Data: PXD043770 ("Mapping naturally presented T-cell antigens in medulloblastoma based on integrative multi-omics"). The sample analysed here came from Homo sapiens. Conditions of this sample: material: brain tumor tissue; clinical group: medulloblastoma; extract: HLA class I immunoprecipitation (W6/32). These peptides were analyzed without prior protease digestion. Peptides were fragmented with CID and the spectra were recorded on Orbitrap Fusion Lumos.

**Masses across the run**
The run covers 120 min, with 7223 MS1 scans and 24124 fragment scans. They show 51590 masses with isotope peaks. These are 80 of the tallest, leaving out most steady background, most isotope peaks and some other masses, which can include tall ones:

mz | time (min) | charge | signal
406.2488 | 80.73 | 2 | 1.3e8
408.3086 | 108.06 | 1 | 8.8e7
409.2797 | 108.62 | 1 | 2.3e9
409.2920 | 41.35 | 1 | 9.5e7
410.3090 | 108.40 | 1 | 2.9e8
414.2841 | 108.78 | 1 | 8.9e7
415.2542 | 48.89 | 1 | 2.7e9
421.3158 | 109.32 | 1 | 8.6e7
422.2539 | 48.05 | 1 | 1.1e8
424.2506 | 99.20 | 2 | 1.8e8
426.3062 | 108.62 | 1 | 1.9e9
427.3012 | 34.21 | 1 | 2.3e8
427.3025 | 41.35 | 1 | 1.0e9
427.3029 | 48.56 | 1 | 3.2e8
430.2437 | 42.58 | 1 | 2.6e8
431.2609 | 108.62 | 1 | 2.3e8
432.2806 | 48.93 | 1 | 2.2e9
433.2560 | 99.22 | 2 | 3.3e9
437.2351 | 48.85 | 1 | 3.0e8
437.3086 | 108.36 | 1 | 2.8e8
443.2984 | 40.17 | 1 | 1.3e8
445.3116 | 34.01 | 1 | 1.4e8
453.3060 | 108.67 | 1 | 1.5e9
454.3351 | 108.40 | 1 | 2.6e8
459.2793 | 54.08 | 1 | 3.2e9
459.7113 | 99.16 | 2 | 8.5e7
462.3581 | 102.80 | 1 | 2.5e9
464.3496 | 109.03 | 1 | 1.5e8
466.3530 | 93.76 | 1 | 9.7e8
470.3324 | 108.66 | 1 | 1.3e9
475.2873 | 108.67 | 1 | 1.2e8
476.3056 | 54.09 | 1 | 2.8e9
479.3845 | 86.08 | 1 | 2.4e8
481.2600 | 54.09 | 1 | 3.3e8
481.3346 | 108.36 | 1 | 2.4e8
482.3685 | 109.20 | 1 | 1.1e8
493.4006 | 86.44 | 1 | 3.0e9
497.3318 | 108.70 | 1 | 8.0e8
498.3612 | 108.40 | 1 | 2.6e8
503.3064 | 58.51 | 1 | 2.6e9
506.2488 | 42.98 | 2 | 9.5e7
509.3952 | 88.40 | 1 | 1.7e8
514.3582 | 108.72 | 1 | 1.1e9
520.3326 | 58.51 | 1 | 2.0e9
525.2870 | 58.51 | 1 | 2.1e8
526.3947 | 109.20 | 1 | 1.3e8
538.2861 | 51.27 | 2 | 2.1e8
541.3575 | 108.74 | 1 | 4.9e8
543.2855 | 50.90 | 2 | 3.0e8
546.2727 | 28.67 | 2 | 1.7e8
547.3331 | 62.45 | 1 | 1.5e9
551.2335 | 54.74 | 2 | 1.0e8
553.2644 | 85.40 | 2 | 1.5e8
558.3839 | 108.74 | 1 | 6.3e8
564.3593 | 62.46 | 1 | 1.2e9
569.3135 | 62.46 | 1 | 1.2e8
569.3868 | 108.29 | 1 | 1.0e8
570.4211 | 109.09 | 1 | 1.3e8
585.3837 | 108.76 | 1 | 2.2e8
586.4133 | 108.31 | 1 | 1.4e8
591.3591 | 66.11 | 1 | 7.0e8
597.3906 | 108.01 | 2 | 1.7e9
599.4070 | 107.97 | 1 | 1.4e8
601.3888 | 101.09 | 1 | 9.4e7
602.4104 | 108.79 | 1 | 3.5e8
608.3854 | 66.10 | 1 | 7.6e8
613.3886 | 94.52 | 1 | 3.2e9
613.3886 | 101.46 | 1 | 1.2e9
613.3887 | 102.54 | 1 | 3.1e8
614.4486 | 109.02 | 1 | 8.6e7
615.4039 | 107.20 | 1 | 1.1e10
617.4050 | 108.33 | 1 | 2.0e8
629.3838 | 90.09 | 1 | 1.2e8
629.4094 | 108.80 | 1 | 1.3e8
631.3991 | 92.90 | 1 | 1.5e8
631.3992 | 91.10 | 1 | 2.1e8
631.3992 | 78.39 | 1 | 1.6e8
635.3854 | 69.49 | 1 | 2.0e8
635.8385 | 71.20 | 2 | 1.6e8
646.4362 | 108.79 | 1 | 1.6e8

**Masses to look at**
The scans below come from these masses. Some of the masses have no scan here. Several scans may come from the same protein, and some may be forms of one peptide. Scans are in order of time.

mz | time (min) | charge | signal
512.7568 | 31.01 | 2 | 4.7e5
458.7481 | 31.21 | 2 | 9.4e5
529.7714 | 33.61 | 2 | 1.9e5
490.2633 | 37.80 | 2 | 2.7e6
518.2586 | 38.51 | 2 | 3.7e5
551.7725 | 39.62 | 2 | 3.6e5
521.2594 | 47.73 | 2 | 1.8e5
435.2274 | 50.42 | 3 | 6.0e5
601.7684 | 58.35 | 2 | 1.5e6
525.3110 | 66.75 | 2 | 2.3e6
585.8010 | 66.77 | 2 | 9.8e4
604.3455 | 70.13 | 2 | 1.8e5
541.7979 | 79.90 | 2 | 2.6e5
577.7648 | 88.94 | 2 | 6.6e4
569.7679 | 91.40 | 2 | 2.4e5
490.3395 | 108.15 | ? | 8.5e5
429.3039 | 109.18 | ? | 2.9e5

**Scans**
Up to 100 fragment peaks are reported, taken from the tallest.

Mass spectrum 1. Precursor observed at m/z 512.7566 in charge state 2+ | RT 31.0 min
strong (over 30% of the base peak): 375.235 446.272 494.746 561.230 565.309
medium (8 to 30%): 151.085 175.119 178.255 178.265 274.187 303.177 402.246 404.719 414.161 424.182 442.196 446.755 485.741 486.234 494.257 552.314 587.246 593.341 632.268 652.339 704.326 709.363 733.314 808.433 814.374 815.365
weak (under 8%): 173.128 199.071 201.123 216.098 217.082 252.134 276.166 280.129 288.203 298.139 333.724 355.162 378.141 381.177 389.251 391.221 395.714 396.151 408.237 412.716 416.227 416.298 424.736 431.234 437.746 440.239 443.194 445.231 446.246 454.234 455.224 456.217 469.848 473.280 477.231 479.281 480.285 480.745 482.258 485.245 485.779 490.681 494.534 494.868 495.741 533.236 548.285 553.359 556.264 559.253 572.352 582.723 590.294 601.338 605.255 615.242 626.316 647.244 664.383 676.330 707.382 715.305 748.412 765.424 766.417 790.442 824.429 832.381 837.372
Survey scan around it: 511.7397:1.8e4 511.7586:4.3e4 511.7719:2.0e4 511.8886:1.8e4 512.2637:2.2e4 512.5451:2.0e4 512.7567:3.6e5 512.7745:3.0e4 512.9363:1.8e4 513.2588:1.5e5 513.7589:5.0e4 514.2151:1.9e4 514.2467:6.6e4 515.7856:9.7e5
ID: ESTNFATVR (almost certain)
Source protein: Lysine-specific demethylase 4C (KDM4C, Q9H3R0)
Marked peaks: 175.119 is y1 | 199.071 is b2-H2O | 217.082 is b2 | 274.187 is y2 | 375.235 is y3 | 395.714 is y7-H2O^2 | 404.719 is y7^2 | 414.161 is b4-H2O | 446.272 is y4 | 561.230 is b5-H2O | 593.341 is y5 | 632.268 is b6-H2O | 707.382 is y6 | 733.314 is b7-H2O | 808.433 is y7 | 832.381 is b8-H2O

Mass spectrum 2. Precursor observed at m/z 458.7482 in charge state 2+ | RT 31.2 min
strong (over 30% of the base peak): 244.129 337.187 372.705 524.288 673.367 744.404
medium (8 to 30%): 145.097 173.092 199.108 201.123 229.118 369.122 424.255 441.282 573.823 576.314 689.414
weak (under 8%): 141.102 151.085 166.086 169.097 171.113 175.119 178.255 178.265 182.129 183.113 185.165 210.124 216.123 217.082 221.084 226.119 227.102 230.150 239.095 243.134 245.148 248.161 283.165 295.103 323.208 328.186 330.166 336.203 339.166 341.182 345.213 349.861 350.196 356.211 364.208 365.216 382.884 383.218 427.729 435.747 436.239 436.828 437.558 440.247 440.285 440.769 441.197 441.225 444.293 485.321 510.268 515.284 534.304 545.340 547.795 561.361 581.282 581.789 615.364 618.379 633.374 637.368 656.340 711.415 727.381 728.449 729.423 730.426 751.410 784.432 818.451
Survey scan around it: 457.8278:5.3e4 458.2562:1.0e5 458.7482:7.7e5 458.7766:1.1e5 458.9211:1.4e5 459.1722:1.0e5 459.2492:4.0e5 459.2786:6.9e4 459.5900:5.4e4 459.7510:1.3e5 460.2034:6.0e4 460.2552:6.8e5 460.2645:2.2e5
ID: TAAPPKANF (almost certain)
Source protein: Brefeldin A-inhibited guanine nucleotide-exchange protein 2 (ARFGEF2, Q9Y6D5)
Marked peaks: 141.102 is internal-AP-CO | 145.097 is a2 | 166.086 is y1 | 169.097 is internal-AP | 173.092 is b2 | 226.119 is b3-H2O | 244.129 is b3 | 323.208 is internal-PPK | 337.187 is y6^2 | 341.182 is b4 | 372.705 is y7^2 | 576.314 is y5 | 637.368 is b7 | 656.340 is y6-NH3 | 673.367 is y6 | 727.381 is y7-NH3 | 744.404 is y7 | 751.410 is b8

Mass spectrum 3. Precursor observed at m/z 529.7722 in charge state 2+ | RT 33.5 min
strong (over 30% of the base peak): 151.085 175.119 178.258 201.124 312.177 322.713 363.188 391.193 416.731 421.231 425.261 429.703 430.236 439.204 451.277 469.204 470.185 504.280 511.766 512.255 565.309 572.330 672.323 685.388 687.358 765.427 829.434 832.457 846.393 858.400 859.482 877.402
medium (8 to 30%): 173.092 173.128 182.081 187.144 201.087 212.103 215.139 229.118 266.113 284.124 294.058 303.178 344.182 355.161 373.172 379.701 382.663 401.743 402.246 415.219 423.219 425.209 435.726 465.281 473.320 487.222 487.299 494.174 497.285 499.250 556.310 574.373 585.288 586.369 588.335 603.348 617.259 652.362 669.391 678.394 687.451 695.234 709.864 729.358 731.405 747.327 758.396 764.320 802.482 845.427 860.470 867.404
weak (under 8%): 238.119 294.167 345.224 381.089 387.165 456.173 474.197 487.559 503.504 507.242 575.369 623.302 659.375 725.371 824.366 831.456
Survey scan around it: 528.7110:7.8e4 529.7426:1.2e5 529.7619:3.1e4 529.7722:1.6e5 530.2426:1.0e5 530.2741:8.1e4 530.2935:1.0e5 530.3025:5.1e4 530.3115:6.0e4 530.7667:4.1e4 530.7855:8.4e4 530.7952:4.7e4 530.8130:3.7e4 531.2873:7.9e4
ID: QTAADFIHR (almost certain)
Source protein: Dual specificity protein phosphatase 26 (DUSP26, Q9BV47)
Marked peaks: 175.119 is y1 | 212.103 is b2-H2O | 284.124 is b3-NH3 | 294.167 is y2-H2O | 312.177 is y2 | 344.182 is y5^2 | 355.161 is b4-NH3 | 379.701 is y6^2 | 415.219 is y7^2 | 425.261 is y3 | 469.204 is b5-H2O | 470.185 is b5-NH3 | 572.330 is y4 | 617.259 is b6-NH3 | 687.358 is y5 | 729.358 is b7-H2O | 758.396 is y6 | 829.434 is y7 | 867.404 is b8-NH3
Probably co-isolated: TVQQVISER, 2+, precursor 530.29. Ions: 201.124 is b2 | 391.193 is y3 | 504.280 is y4 | 556.310 is b5 | 603.348 is y5 | 669.391 is b6 | 731.405 is y6

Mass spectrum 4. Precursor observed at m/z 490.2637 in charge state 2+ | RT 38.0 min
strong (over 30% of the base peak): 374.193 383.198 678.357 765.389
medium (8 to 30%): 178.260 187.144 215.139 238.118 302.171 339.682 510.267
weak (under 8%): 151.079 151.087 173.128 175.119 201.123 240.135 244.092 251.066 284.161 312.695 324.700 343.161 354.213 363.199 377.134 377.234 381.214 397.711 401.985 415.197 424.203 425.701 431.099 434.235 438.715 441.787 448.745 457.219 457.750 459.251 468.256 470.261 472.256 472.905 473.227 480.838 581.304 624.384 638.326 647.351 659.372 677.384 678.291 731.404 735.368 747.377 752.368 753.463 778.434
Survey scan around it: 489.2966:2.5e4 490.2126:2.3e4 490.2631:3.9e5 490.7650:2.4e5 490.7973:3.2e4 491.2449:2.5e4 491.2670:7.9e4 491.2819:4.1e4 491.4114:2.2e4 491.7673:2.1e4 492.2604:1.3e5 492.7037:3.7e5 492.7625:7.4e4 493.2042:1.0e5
ID: TLSPAFSTR (almost certain)
Source protein: Staphylococcal nuclease domain-containing protein 1 (SND1, Q7KZF4)
Marked peaks: 173.128 is internal-LS-CO | 175.119 is y1 | 187.144 is a2 | 201.123 is internal-LS | 215.139 is b2 | 284.161 is b3-H2O | 302.171 is b3 | 339.682 is y6^2 | 363.199 is y3 | 374.193 is y7-H2O^2 | 381.214 is b4-H2O | 383.198 is y7^2 | 470.261 is b5 | 510.267 is y4 | 581.304 is y5 | 678.357 is y6 | 747.377 is y7-H2O | 765.389 is y7

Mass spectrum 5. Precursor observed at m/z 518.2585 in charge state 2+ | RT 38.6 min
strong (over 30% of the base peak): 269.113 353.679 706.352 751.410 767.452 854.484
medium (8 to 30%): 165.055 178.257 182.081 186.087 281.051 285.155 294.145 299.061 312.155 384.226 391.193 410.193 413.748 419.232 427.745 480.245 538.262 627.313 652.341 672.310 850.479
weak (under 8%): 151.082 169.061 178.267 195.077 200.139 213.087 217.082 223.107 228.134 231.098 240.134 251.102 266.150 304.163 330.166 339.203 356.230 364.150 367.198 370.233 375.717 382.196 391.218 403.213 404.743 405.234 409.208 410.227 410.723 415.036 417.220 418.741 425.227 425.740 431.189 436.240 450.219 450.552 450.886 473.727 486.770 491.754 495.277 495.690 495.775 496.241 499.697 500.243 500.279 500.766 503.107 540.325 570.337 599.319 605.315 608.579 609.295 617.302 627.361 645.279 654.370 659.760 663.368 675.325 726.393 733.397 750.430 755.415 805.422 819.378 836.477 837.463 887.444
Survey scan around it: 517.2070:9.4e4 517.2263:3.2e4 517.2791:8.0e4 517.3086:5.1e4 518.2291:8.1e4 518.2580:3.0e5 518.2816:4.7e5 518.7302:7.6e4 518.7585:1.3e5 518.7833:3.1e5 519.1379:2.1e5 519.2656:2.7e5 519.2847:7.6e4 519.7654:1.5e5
ID: ETVPAFSER (almost certain)
Source protein: Staphylococcal nuclease domain-containing protein 1 (SND1, Q7KZF4)
Marked peaks: 213.087 is b2-H2O | 231.098 is b2 | 304.163 is y2 | 312.155 is b3-H2O | 330.166 is b3 | 353.679 is y6^2 | 364.150 is internal-FSE | 391.193 is y3 | 403.213 is y7^2 | 409.208 is b4-H2O | 480.245 is b5-H2O | 538.262 is y4 | 609.295 is y5 | 627.313 is b6-H2O | 706.352 is y6 | 805.422 is y7
Probably co-isolated: ANVVRNISY, 2+, precursor 518.28. Ions: 182.081 is y1 | 186.087 is b2 | 269.113 is y2 | 285.155 is b3 | 382.196 is y3 | 384.226 is b4 | 496.241 is y4 | 540.325 is b5 | 652.341 is y5 | 654.370 is b6 | 751.410 is y6 | 767.452 is b7 | 850.479 is y7 | 854.484 is b8

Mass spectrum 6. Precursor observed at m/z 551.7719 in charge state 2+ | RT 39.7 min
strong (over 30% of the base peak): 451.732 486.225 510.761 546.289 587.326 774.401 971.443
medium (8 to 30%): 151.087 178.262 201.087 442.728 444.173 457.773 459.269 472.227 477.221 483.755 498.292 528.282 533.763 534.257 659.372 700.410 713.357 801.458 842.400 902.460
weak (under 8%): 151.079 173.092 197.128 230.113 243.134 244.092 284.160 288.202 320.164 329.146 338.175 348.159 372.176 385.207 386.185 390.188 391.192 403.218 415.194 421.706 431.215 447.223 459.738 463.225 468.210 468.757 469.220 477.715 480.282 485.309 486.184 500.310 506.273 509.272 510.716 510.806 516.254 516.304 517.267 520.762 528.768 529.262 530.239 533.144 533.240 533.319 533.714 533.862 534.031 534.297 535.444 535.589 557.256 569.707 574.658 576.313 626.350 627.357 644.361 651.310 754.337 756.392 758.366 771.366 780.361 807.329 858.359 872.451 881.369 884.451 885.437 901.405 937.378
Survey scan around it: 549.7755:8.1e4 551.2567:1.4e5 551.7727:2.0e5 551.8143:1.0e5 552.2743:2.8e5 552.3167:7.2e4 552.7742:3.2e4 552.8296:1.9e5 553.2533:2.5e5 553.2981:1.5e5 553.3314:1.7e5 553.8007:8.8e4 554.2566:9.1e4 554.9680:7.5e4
ID: AEQDIREEI (almost certain)
Source protein: Translin (TSN, Q15631)
Marked peaks: 173.092 is a2 | 201.087 is b2 | 243.134 is y2-H2O | 244.092 is internal-QD | 329.146 is b3 | 372.176 is y3-H2O | 390.188 is y3 | 415.194 is internal-REE | 421.706 is b7^2 | 442.728 is y7-H2O^2 | 444.173 is b4 | 451.732 is y7^2 | 477.221 is b8-H2O^2 | 477.715 is b8-NH3^2 | 486.225 is b8^2 | 516.254 is y8^2 | 528.282 is y4-H2O | 529.262 is y4-NH3 | 546.289 is y4 | 557.256 is b5 | 659.372 is y5 | 713.357 is b6 | 756.392 is y6-H2O | 774.401 is y6 | 842.400 is b7 | 884.451 is y7-H2O | 885.437 is y7-NH3 | 902.460 is y7 | 971.443 is b8

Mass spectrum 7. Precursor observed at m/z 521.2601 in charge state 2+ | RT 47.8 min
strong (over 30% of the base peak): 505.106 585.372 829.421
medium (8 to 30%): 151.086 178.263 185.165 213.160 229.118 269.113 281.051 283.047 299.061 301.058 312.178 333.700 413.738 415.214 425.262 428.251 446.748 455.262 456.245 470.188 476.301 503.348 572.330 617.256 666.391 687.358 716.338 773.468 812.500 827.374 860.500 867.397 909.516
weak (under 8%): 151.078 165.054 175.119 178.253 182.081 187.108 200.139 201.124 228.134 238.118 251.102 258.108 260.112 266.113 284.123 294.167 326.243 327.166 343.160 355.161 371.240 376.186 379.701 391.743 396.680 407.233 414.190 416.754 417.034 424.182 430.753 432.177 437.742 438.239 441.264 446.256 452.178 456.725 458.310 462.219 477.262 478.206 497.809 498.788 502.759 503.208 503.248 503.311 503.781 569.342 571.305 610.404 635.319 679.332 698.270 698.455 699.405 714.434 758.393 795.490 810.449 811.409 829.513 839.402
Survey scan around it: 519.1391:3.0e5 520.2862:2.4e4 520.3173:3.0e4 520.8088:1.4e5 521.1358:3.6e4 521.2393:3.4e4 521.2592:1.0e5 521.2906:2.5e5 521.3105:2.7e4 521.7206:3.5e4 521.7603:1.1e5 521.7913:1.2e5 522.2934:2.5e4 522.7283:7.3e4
Compared with scan 3, the neutral mass is about 17.02 Da lighter. Shared peaks include that scan's y1, y2, y3, y4, y5, y6 and y6^2.
ID: [Gln->pyro-Glu]-QTAADFIHR (almost certain)
Source protein: Dual specificity protein phosphatase 26 (DUSP26, Q9BV47)
Marked peaks: 175.119 is y1 | 258.108 is internal-AAD | 266.113 is b3-H2O | 284.123 is b3 | 294.167 is y2-H2O | 312.178 is y2 | 327.166 is a4 | 355.161 is b4 | 376.186 is internal-DFI | 379.701 is y6^2 | 425.262 is y3 | 452.178 is b5-H2O | 470.188 is b5 | 572.330 is y4 | 617.256 is b6 | 687.358 is y5 | 758.393 is y6 | 839.402 is a8 | 867.397 is b8
Probably co-isolated: IVLGRAYSY, 2+, precursor 521.29. Ions: 182.081 is y1 | 213.160 is b2 | 269.113 is y2 | 326.243 is b3 | 432.177 is y3 | 610.404 is b6 | 716.338 is y6 | 773.468 is b7 | 829.421 is y7 | 860.500 is b8

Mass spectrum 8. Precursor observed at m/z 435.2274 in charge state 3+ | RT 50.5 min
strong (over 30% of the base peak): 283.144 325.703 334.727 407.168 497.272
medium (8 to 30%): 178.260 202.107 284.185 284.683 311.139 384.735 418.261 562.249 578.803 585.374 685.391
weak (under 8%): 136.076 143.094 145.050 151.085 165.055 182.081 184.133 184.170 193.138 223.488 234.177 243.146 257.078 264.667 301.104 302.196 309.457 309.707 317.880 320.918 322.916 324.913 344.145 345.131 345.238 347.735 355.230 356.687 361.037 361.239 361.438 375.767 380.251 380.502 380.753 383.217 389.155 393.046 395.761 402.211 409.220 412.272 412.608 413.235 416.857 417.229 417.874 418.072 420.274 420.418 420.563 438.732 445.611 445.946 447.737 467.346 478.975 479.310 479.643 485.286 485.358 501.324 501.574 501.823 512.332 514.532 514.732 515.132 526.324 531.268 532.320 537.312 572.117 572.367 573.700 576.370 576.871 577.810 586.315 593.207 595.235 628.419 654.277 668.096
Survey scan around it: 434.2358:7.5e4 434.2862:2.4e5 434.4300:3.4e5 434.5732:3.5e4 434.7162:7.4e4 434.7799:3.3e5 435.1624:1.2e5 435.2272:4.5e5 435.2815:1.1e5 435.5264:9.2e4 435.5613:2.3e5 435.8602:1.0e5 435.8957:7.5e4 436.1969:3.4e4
ID: FYVEDLKARY (almost certain)
Source protein: Pre-mRNA-processing factor 40 homolog A (PRPF40A, O75400)
Marked peaks: 136.076 is imm Y | 182.081 is y1 | 283.144 is a2 | 311.139 is b2 | 325.703 is y5^2 | 344.145 is internal-VED | 383.217 is y6^2 | 409.220 is y3 | 438.732 is y7-H2O^2 | 447.737 is y7^2 | 497.272 is y8^2 | 537.312 is y4 | 578.803 is y9^2 | 654.277 is b5

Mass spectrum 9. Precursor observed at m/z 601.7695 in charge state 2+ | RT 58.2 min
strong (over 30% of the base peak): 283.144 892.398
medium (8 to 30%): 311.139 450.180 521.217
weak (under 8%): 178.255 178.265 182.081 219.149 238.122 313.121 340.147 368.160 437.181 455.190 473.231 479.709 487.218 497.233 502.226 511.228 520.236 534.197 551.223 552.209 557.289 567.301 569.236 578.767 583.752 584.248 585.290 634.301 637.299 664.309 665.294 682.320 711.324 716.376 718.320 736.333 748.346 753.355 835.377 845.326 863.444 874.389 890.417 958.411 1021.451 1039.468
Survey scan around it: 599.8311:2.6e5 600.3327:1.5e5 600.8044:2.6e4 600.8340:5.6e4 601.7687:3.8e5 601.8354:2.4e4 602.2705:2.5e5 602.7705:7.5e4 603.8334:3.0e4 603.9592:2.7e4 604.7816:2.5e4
ID: YFGSNIAHMY (almost certain)
Source protein: Lysine-specific demethylase 4C (KDM4C, Q9H3R0)
Marked peaks: 182.081 is y1 | 283.144 is a2 | 311.139 is b2 | 313.121 is y2 | 368.160 is b3 | 437.181 is b4-H2O | 450.180 is y3 | 455.190 is b4 | 502.226 is b9-H2O^2 | 511.228 is b9^2 | 520.236 is y9^2 | 521.217 is y4 | 551.223 is b5-H2O | 552.209 is b5-NH3 | 569.236 is b5 | 634.301 is y5 | 664.309 is b6-H2O | 665.294 is b6-NH3 | 682.320 is b6 | 736.333 is b7-NH3 | 748.346 is y6 | 753.355 is b7 | 835.377 is y7 | 874.389 is y8-H2O | 890.417 is b8 | 892.398 is y8 | 1021.451 is b9 | 1039.468 is y9

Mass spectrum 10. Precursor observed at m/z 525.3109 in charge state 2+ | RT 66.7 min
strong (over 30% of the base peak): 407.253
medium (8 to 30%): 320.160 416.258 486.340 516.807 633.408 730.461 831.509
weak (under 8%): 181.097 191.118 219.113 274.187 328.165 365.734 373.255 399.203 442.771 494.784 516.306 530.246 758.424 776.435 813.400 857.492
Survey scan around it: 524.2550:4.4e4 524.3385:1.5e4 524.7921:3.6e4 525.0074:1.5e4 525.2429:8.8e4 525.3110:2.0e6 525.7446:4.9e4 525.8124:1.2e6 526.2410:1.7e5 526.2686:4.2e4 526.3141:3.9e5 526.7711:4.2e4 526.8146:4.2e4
ID: FATPFLVVR (almost certain)
Source protein: Cytochrome c oxidase subunit 7C, mitochondrial (COX7C, P15954)
Marked peaks: 191.118 is a2 | 219.113 is b2 | 274.187 is y2 | 320.160 is b3 | 365.734 is y6^2 | 373.255 is y3 | 399.203 is b4-H2O | 407.253 is y7-H2O^2 | 416.258 is y7^2 | 442.771 is y8-H2O^2 | 486.340 is y4 | 516.306 is precursor-H2O^2 | 633.408 is y5 | 730.461 is y6 | 758.424 is b7-H2O | 776.435 is b7 | 831.509 is y7 | 857.492 is b8-H2O

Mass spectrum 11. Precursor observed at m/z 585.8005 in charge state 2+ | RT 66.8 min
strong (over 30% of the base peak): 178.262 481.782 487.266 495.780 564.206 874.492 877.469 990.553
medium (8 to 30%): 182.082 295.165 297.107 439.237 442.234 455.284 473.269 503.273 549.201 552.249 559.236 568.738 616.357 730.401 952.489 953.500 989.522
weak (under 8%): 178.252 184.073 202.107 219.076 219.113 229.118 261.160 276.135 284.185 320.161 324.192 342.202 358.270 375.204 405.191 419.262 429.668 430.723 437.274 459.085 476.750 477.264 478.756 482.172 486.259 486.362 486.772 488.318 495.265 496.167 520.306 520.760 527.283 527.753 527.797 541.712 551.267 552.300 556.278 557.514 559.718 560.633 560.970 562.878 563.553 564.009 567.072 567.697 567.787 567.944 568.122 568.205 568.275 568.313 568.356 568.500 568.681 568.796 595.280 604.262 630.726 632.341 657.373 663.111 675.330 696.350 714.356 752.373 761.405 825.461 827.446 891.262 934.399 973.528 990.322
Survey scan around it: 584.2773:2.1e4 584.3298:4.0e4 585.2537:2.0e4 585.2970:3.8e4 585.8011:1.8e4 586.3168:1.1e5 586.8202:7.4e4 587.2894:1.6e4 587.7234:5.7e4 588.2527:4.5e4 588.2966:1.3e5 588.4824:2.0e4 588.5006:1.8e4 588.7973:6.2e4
ID: FATVRWIDY (highly likely)
Source protein: Lysine-specific demethylase 4C (KDM4C, Q9H3R0)
Marked peaks: 182.082 is y1 | 219.113 is b2 | 297.107 is y2 | 320.161 is b3 | 476.750 is y7^2 | 486.259 is b8-H2O^2 | 495.265 is b8^2 | 752.373 is y5 | 761.405 is b6 | 874.492 is b7 | 952.489 is y7 | 989.522 is b8
Probably co-isolated: AFQRLNFLY, 2+, precursor 586.32. Ions: 295.165 is y2 | 442.234 is y3 | 503.273 is b4 | 556.278 is y4 | 616.357 is b5 | 730.401 is b6 | 825.461 is y6 | 877.469 is b7 | 990.553 is b8

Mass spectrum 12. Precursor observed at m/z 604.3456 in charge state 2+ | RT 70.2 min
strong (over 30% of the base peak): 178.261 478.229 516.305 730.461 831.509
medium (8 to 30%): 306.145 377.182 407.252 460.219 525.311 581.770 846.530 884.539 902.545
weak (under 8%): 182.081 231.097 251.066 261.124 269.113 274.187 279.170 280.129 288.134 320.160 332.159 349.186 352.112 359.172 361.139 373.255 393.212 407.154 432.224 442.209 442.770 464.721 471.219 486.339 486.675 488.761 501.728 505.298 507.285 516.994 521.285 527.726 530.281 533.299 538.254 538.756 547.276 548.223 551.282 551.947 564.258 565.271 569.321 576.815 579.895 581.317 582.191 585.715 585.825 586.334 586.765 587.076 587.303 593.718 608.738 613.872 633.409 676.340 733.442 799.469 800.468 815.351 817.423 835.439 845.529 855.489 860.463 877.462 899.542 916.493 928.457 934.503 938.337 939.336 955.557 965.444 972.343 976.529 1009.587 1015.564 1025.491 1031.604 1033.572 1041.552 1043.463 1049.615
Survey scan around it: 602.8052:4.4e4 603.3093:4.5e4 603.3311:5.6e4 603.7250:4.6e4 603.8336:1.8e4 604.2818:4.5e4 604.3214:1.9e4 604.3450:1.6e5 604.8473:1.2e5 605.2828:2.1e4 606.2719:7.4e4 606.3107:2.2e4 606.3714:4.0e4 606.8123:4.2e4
Compared with scan 10, this peptide measures about 158.07 Da heavier. Recurring here: scan 10's y2, y3, y4, y5, y6 and y7. Shifted by that mass: that scan's b2 to 377.182 (b4 here), b3 to 478.229 (b5 here), b7 to 934.503 (b9 here).
ID: SAFATPFLVVR (almost certain)
Source protein: Cytochrome c oxidase subunit 7C, mitochondrial (COX7C, P15954)
Marked peaks: 274.187 is y2 | 288.134 is b3-H2O | 306.145 is b3 | 320.160 is internal-FAT | 349.186 is a4 | 359.172 is b4-H2O | 373.255 is y3 | 377.182 is b4 | 407.252 is y7-H2O^2 | 442.770 is y8-H2O^2 | 460.219 is b5-H2O | 478.229 is b5 | 486.339 is y4 | 516.305 is y9-H2O^2 | 525.311 is y9^2 | 633.409 is y5 | 730.461 is y6 | 817.423 is b8-H2O | 831.509 is y7 | 835.439 is b8 | 884.539 is y8-H2O | 902.545 is y8 | 916.493 is b9-H2O | 934.503 is b9 | 1015.564 is b10-H2O | 1031.604 is y9-H2O | 1033.572 is b10 | 1049.615 is y9

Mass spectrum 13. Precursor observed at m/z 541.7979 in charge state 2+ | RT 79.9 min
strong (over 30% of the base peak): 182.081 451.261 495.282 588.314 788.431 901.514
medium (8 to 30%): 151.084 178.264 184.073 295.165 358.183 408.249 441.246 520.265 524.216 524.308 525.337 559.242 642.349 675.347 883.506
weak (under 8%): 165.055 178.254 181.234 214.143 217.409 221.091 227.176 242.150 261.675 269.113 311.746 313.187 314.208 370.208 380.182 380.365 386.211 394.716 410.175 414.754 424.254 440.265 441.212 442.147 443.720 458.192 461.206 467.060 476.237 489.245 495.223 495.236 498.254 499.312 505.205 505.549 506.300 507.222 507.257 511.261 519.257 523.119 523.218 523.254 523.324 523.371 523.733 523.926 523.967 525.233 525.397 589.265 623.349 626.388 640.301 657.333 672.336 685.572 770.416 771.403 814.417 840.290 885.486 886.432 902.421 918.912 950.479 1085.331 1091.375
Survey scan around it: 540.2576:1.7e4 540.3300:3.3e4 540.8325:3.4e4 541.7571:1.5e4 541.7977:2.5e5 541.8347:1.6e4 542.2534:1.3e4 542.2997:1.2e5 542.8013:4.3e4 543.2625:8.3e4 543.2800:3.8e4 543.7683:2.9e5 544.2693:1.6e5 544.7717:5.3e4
ID: LQAQFSLLY (almost certain)
Source protein: E3 ubiquitin-protein ligase BRE1B (RNF40, O75150)
Marked peaks: 182.081 is y1 | 227.176 is internal-LL | 242.150 is b2 | 295.165 is y2 | 313.187 is b3 | 314.208 is internal-SLL | 408.249 is y3 | 441.246 is b4 | 495.282 is y4 | 588.314 is b5 | 642.349 is y5 | 657.333 is b6-H2O | 675.347 is b6 | 771.403 is b7-NH3 | 788.431 is b7 | 883.506 is b8-H2O | 901.514 is b8

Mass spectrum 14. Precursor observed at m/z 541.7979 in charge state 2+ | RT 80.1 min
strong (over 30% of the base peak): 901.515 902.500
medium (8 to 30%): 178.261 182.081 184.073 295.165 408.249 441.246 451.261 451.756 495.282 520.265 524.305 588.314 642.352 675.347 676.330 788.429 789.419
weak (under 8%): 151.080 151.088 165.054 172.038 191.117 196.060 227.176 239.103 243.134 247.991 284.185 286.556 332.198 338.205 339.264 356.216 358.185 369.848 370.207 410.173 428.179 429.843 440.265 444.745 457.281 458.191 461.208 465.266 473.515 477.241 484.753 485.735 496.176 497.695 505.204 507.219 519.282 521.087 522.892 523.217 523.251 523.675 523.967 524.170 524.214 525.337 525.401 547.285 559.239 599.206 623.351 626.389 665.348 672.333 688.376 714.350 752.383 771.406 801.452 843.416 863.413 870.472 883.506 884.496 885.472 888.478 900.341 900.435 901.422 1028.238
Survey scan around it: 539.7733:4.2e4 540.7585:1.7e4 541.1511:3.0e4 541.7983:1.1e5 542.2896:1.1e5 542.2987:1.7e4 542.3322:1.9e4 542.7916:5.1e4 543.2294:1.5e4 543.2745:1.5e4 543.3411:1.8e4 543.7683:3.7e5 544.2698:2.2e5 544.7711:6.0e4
The same precursor as scan 13 and at about the same time. Shared peaks include scan 13's b6, b7, b8, y1, y2, y3, y4 and y5.
ID: LQAQFSLLY (almost certain)
Source protein: E3 ubiquitin-protein ligase BRE1B (RNF40, O75150)
Marked peaks: 182.081 is y1 | 295.165 is y2 | 408.249 is y3 | 441.246 is b4 | 495.282 is y4 | 588.314 is b5 | 642.352 is y5 | 675.347 is b6 | 771.406 is b7-NH3 | 788.429 is b7 | 883.506 is b8-H2O | 884.496 is b8-NH3 | 901.515 is b8

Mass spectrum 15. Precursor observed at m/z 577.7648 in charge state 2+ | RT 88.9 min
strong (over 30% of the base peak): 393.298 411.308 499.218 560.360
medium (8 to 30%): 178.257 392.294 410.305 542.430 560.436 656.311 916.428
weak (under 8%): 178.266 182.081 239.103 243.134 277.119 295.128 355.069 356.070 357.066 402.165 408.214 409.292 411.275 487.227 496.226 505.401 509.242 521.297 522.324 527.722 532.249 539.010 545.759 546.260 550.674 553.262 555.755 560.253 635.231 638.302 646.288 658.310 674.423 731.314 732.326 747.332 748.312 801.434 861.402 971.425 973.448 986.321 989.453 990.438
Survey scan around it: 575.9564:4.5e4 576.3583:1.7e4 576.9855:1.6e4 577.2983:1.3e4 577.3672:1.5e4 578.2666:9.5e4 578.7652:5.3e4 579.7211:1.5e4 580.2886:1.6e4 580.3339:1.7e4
ID: FM[Oxidation]ITFPYGY (almost certain)
Source protein: Lysine-specific demethylase 4C (KDM4C, Q9H3R0) (or a close relative)
Marked peaks: 182.081 is y1 | 239.103 is y2 | 402.165 is y3 | 499.218 is y4 | 509.242 is b4 | 638.302 is b5-H2O | 646.288 is y5 | 656.311 is b5 | 747.332 is y6 | 916.428 is b7 | 973.448 is b8

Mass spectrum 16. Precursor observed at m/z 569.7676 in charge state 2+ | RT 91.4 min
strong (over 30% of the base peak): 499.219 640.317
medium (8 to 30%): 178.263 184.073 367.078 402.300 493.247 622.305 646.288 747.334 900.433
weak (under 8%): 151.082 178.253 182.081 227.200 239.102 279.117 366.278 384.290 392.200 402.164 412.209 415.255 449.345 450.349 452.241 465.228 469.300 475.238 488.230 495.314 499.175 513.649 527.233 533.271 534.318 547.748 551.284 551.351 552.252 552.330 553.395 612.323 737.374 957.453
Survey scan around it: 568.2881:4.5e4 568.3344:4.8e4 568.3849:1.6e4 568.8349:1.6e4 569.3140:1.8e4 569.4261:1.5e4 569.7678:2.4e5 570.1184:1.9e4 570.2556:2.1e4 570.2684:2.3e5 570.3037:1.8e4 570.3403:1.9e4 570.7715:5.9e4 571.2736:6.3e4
Compared with scan 15, this peptide measures about 15.99 Da lighter. Recurring here: that scan's y1, y2, y3, y4, y5 and y6. Shifted by that mass: scan 15's b4 to 493.247, b5 to 640.317, b7 to 900.433, b8 to 957.453.
ID: FMITFPYGY (almost certain)
Source protein: Lysine-specific demethylase 4C (KDM4C, Q9H3R0) (or a close relative)
Marked peaks: 182.081 is y1 | 239.102 is y2 | 279.117 is b2 | 392.200 is b3 | 402.164 is y3 | 475.238 is b4-H2O | 493.247 is b4 | 499.219 is y4 | 612.323 is a5 | 622.305 is b5-H2O | 640.317 is b5 | 646.288 is y5 | 737.374 is b6 | 747.334 is y6 | 900.433 is b7 | 957.453 is b8

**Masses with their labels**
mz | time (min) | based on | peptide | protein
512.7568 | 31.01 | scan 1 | ESTNFATVR | KDM4C
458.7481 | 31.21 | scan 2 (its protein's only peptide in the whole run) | TAAPPKANF | ARFGEF2 (rests on one peptide)
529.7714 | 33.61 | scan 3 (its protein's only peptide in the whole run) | QTAADFIHR | DUSP26 (rests on one peptide)
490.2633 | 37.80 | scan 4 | TLSPAFSTR | SND1
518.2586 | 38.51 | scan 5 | ETVPAFSER | SND1
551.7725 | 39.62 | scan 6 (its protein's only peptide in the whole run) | AEQDIREEI | TSN (rests on one peptide)
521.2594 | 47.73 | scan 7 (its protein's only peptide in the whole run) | [Gln->pyro-Glu]-QTAADFIHR | DUSP26 (rests on one peptide)
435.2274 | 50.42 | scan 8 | FYVEDLKARY | PRPF40A
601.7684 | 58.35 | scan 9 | YFGSNIAHMY | KDM4C
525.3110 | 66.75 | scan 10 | FATPFLVVR | COX7C
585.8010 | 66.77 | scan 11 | FATVRWIDY | KDM4C
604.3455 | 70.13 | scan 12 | SAFATPFLVVR | COX7C
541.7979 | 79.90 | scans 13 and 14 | LQAQFSLLY | RNF40
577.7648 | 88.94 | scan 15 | FM[Oxidation]ITFPYGY | KDM4C (or a close relative)
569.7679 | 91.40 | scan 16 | FMITFPYGY | KDM4C (or a close relative)
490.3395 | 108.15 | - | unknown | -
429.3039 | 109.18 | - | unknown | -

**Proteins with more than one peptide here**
- Scans 1, 9, 11, 15 and 16: 4 peptides of Lysine-specific demethylase 4C (KDM4C, Q9H3R0). These scans cover residues 269-277, 289-301 and 957-966 of its 1056 residues. 1 of the peptides could also come from a close relative.
- Scans 4 and 5: 2 peptides of Staphylococcal nuclease domain-containing protein 1 (SND1, Q7KZF4). These scans cover residues 430-438 and 779-787 of its 910 residues.
- Scans 10 and 12: 2 peptides of Cytochrome c oxidase subunit 7C, mitochondrial (COX7C, P15954). These scans cover residues 47-57 of its 63 residues.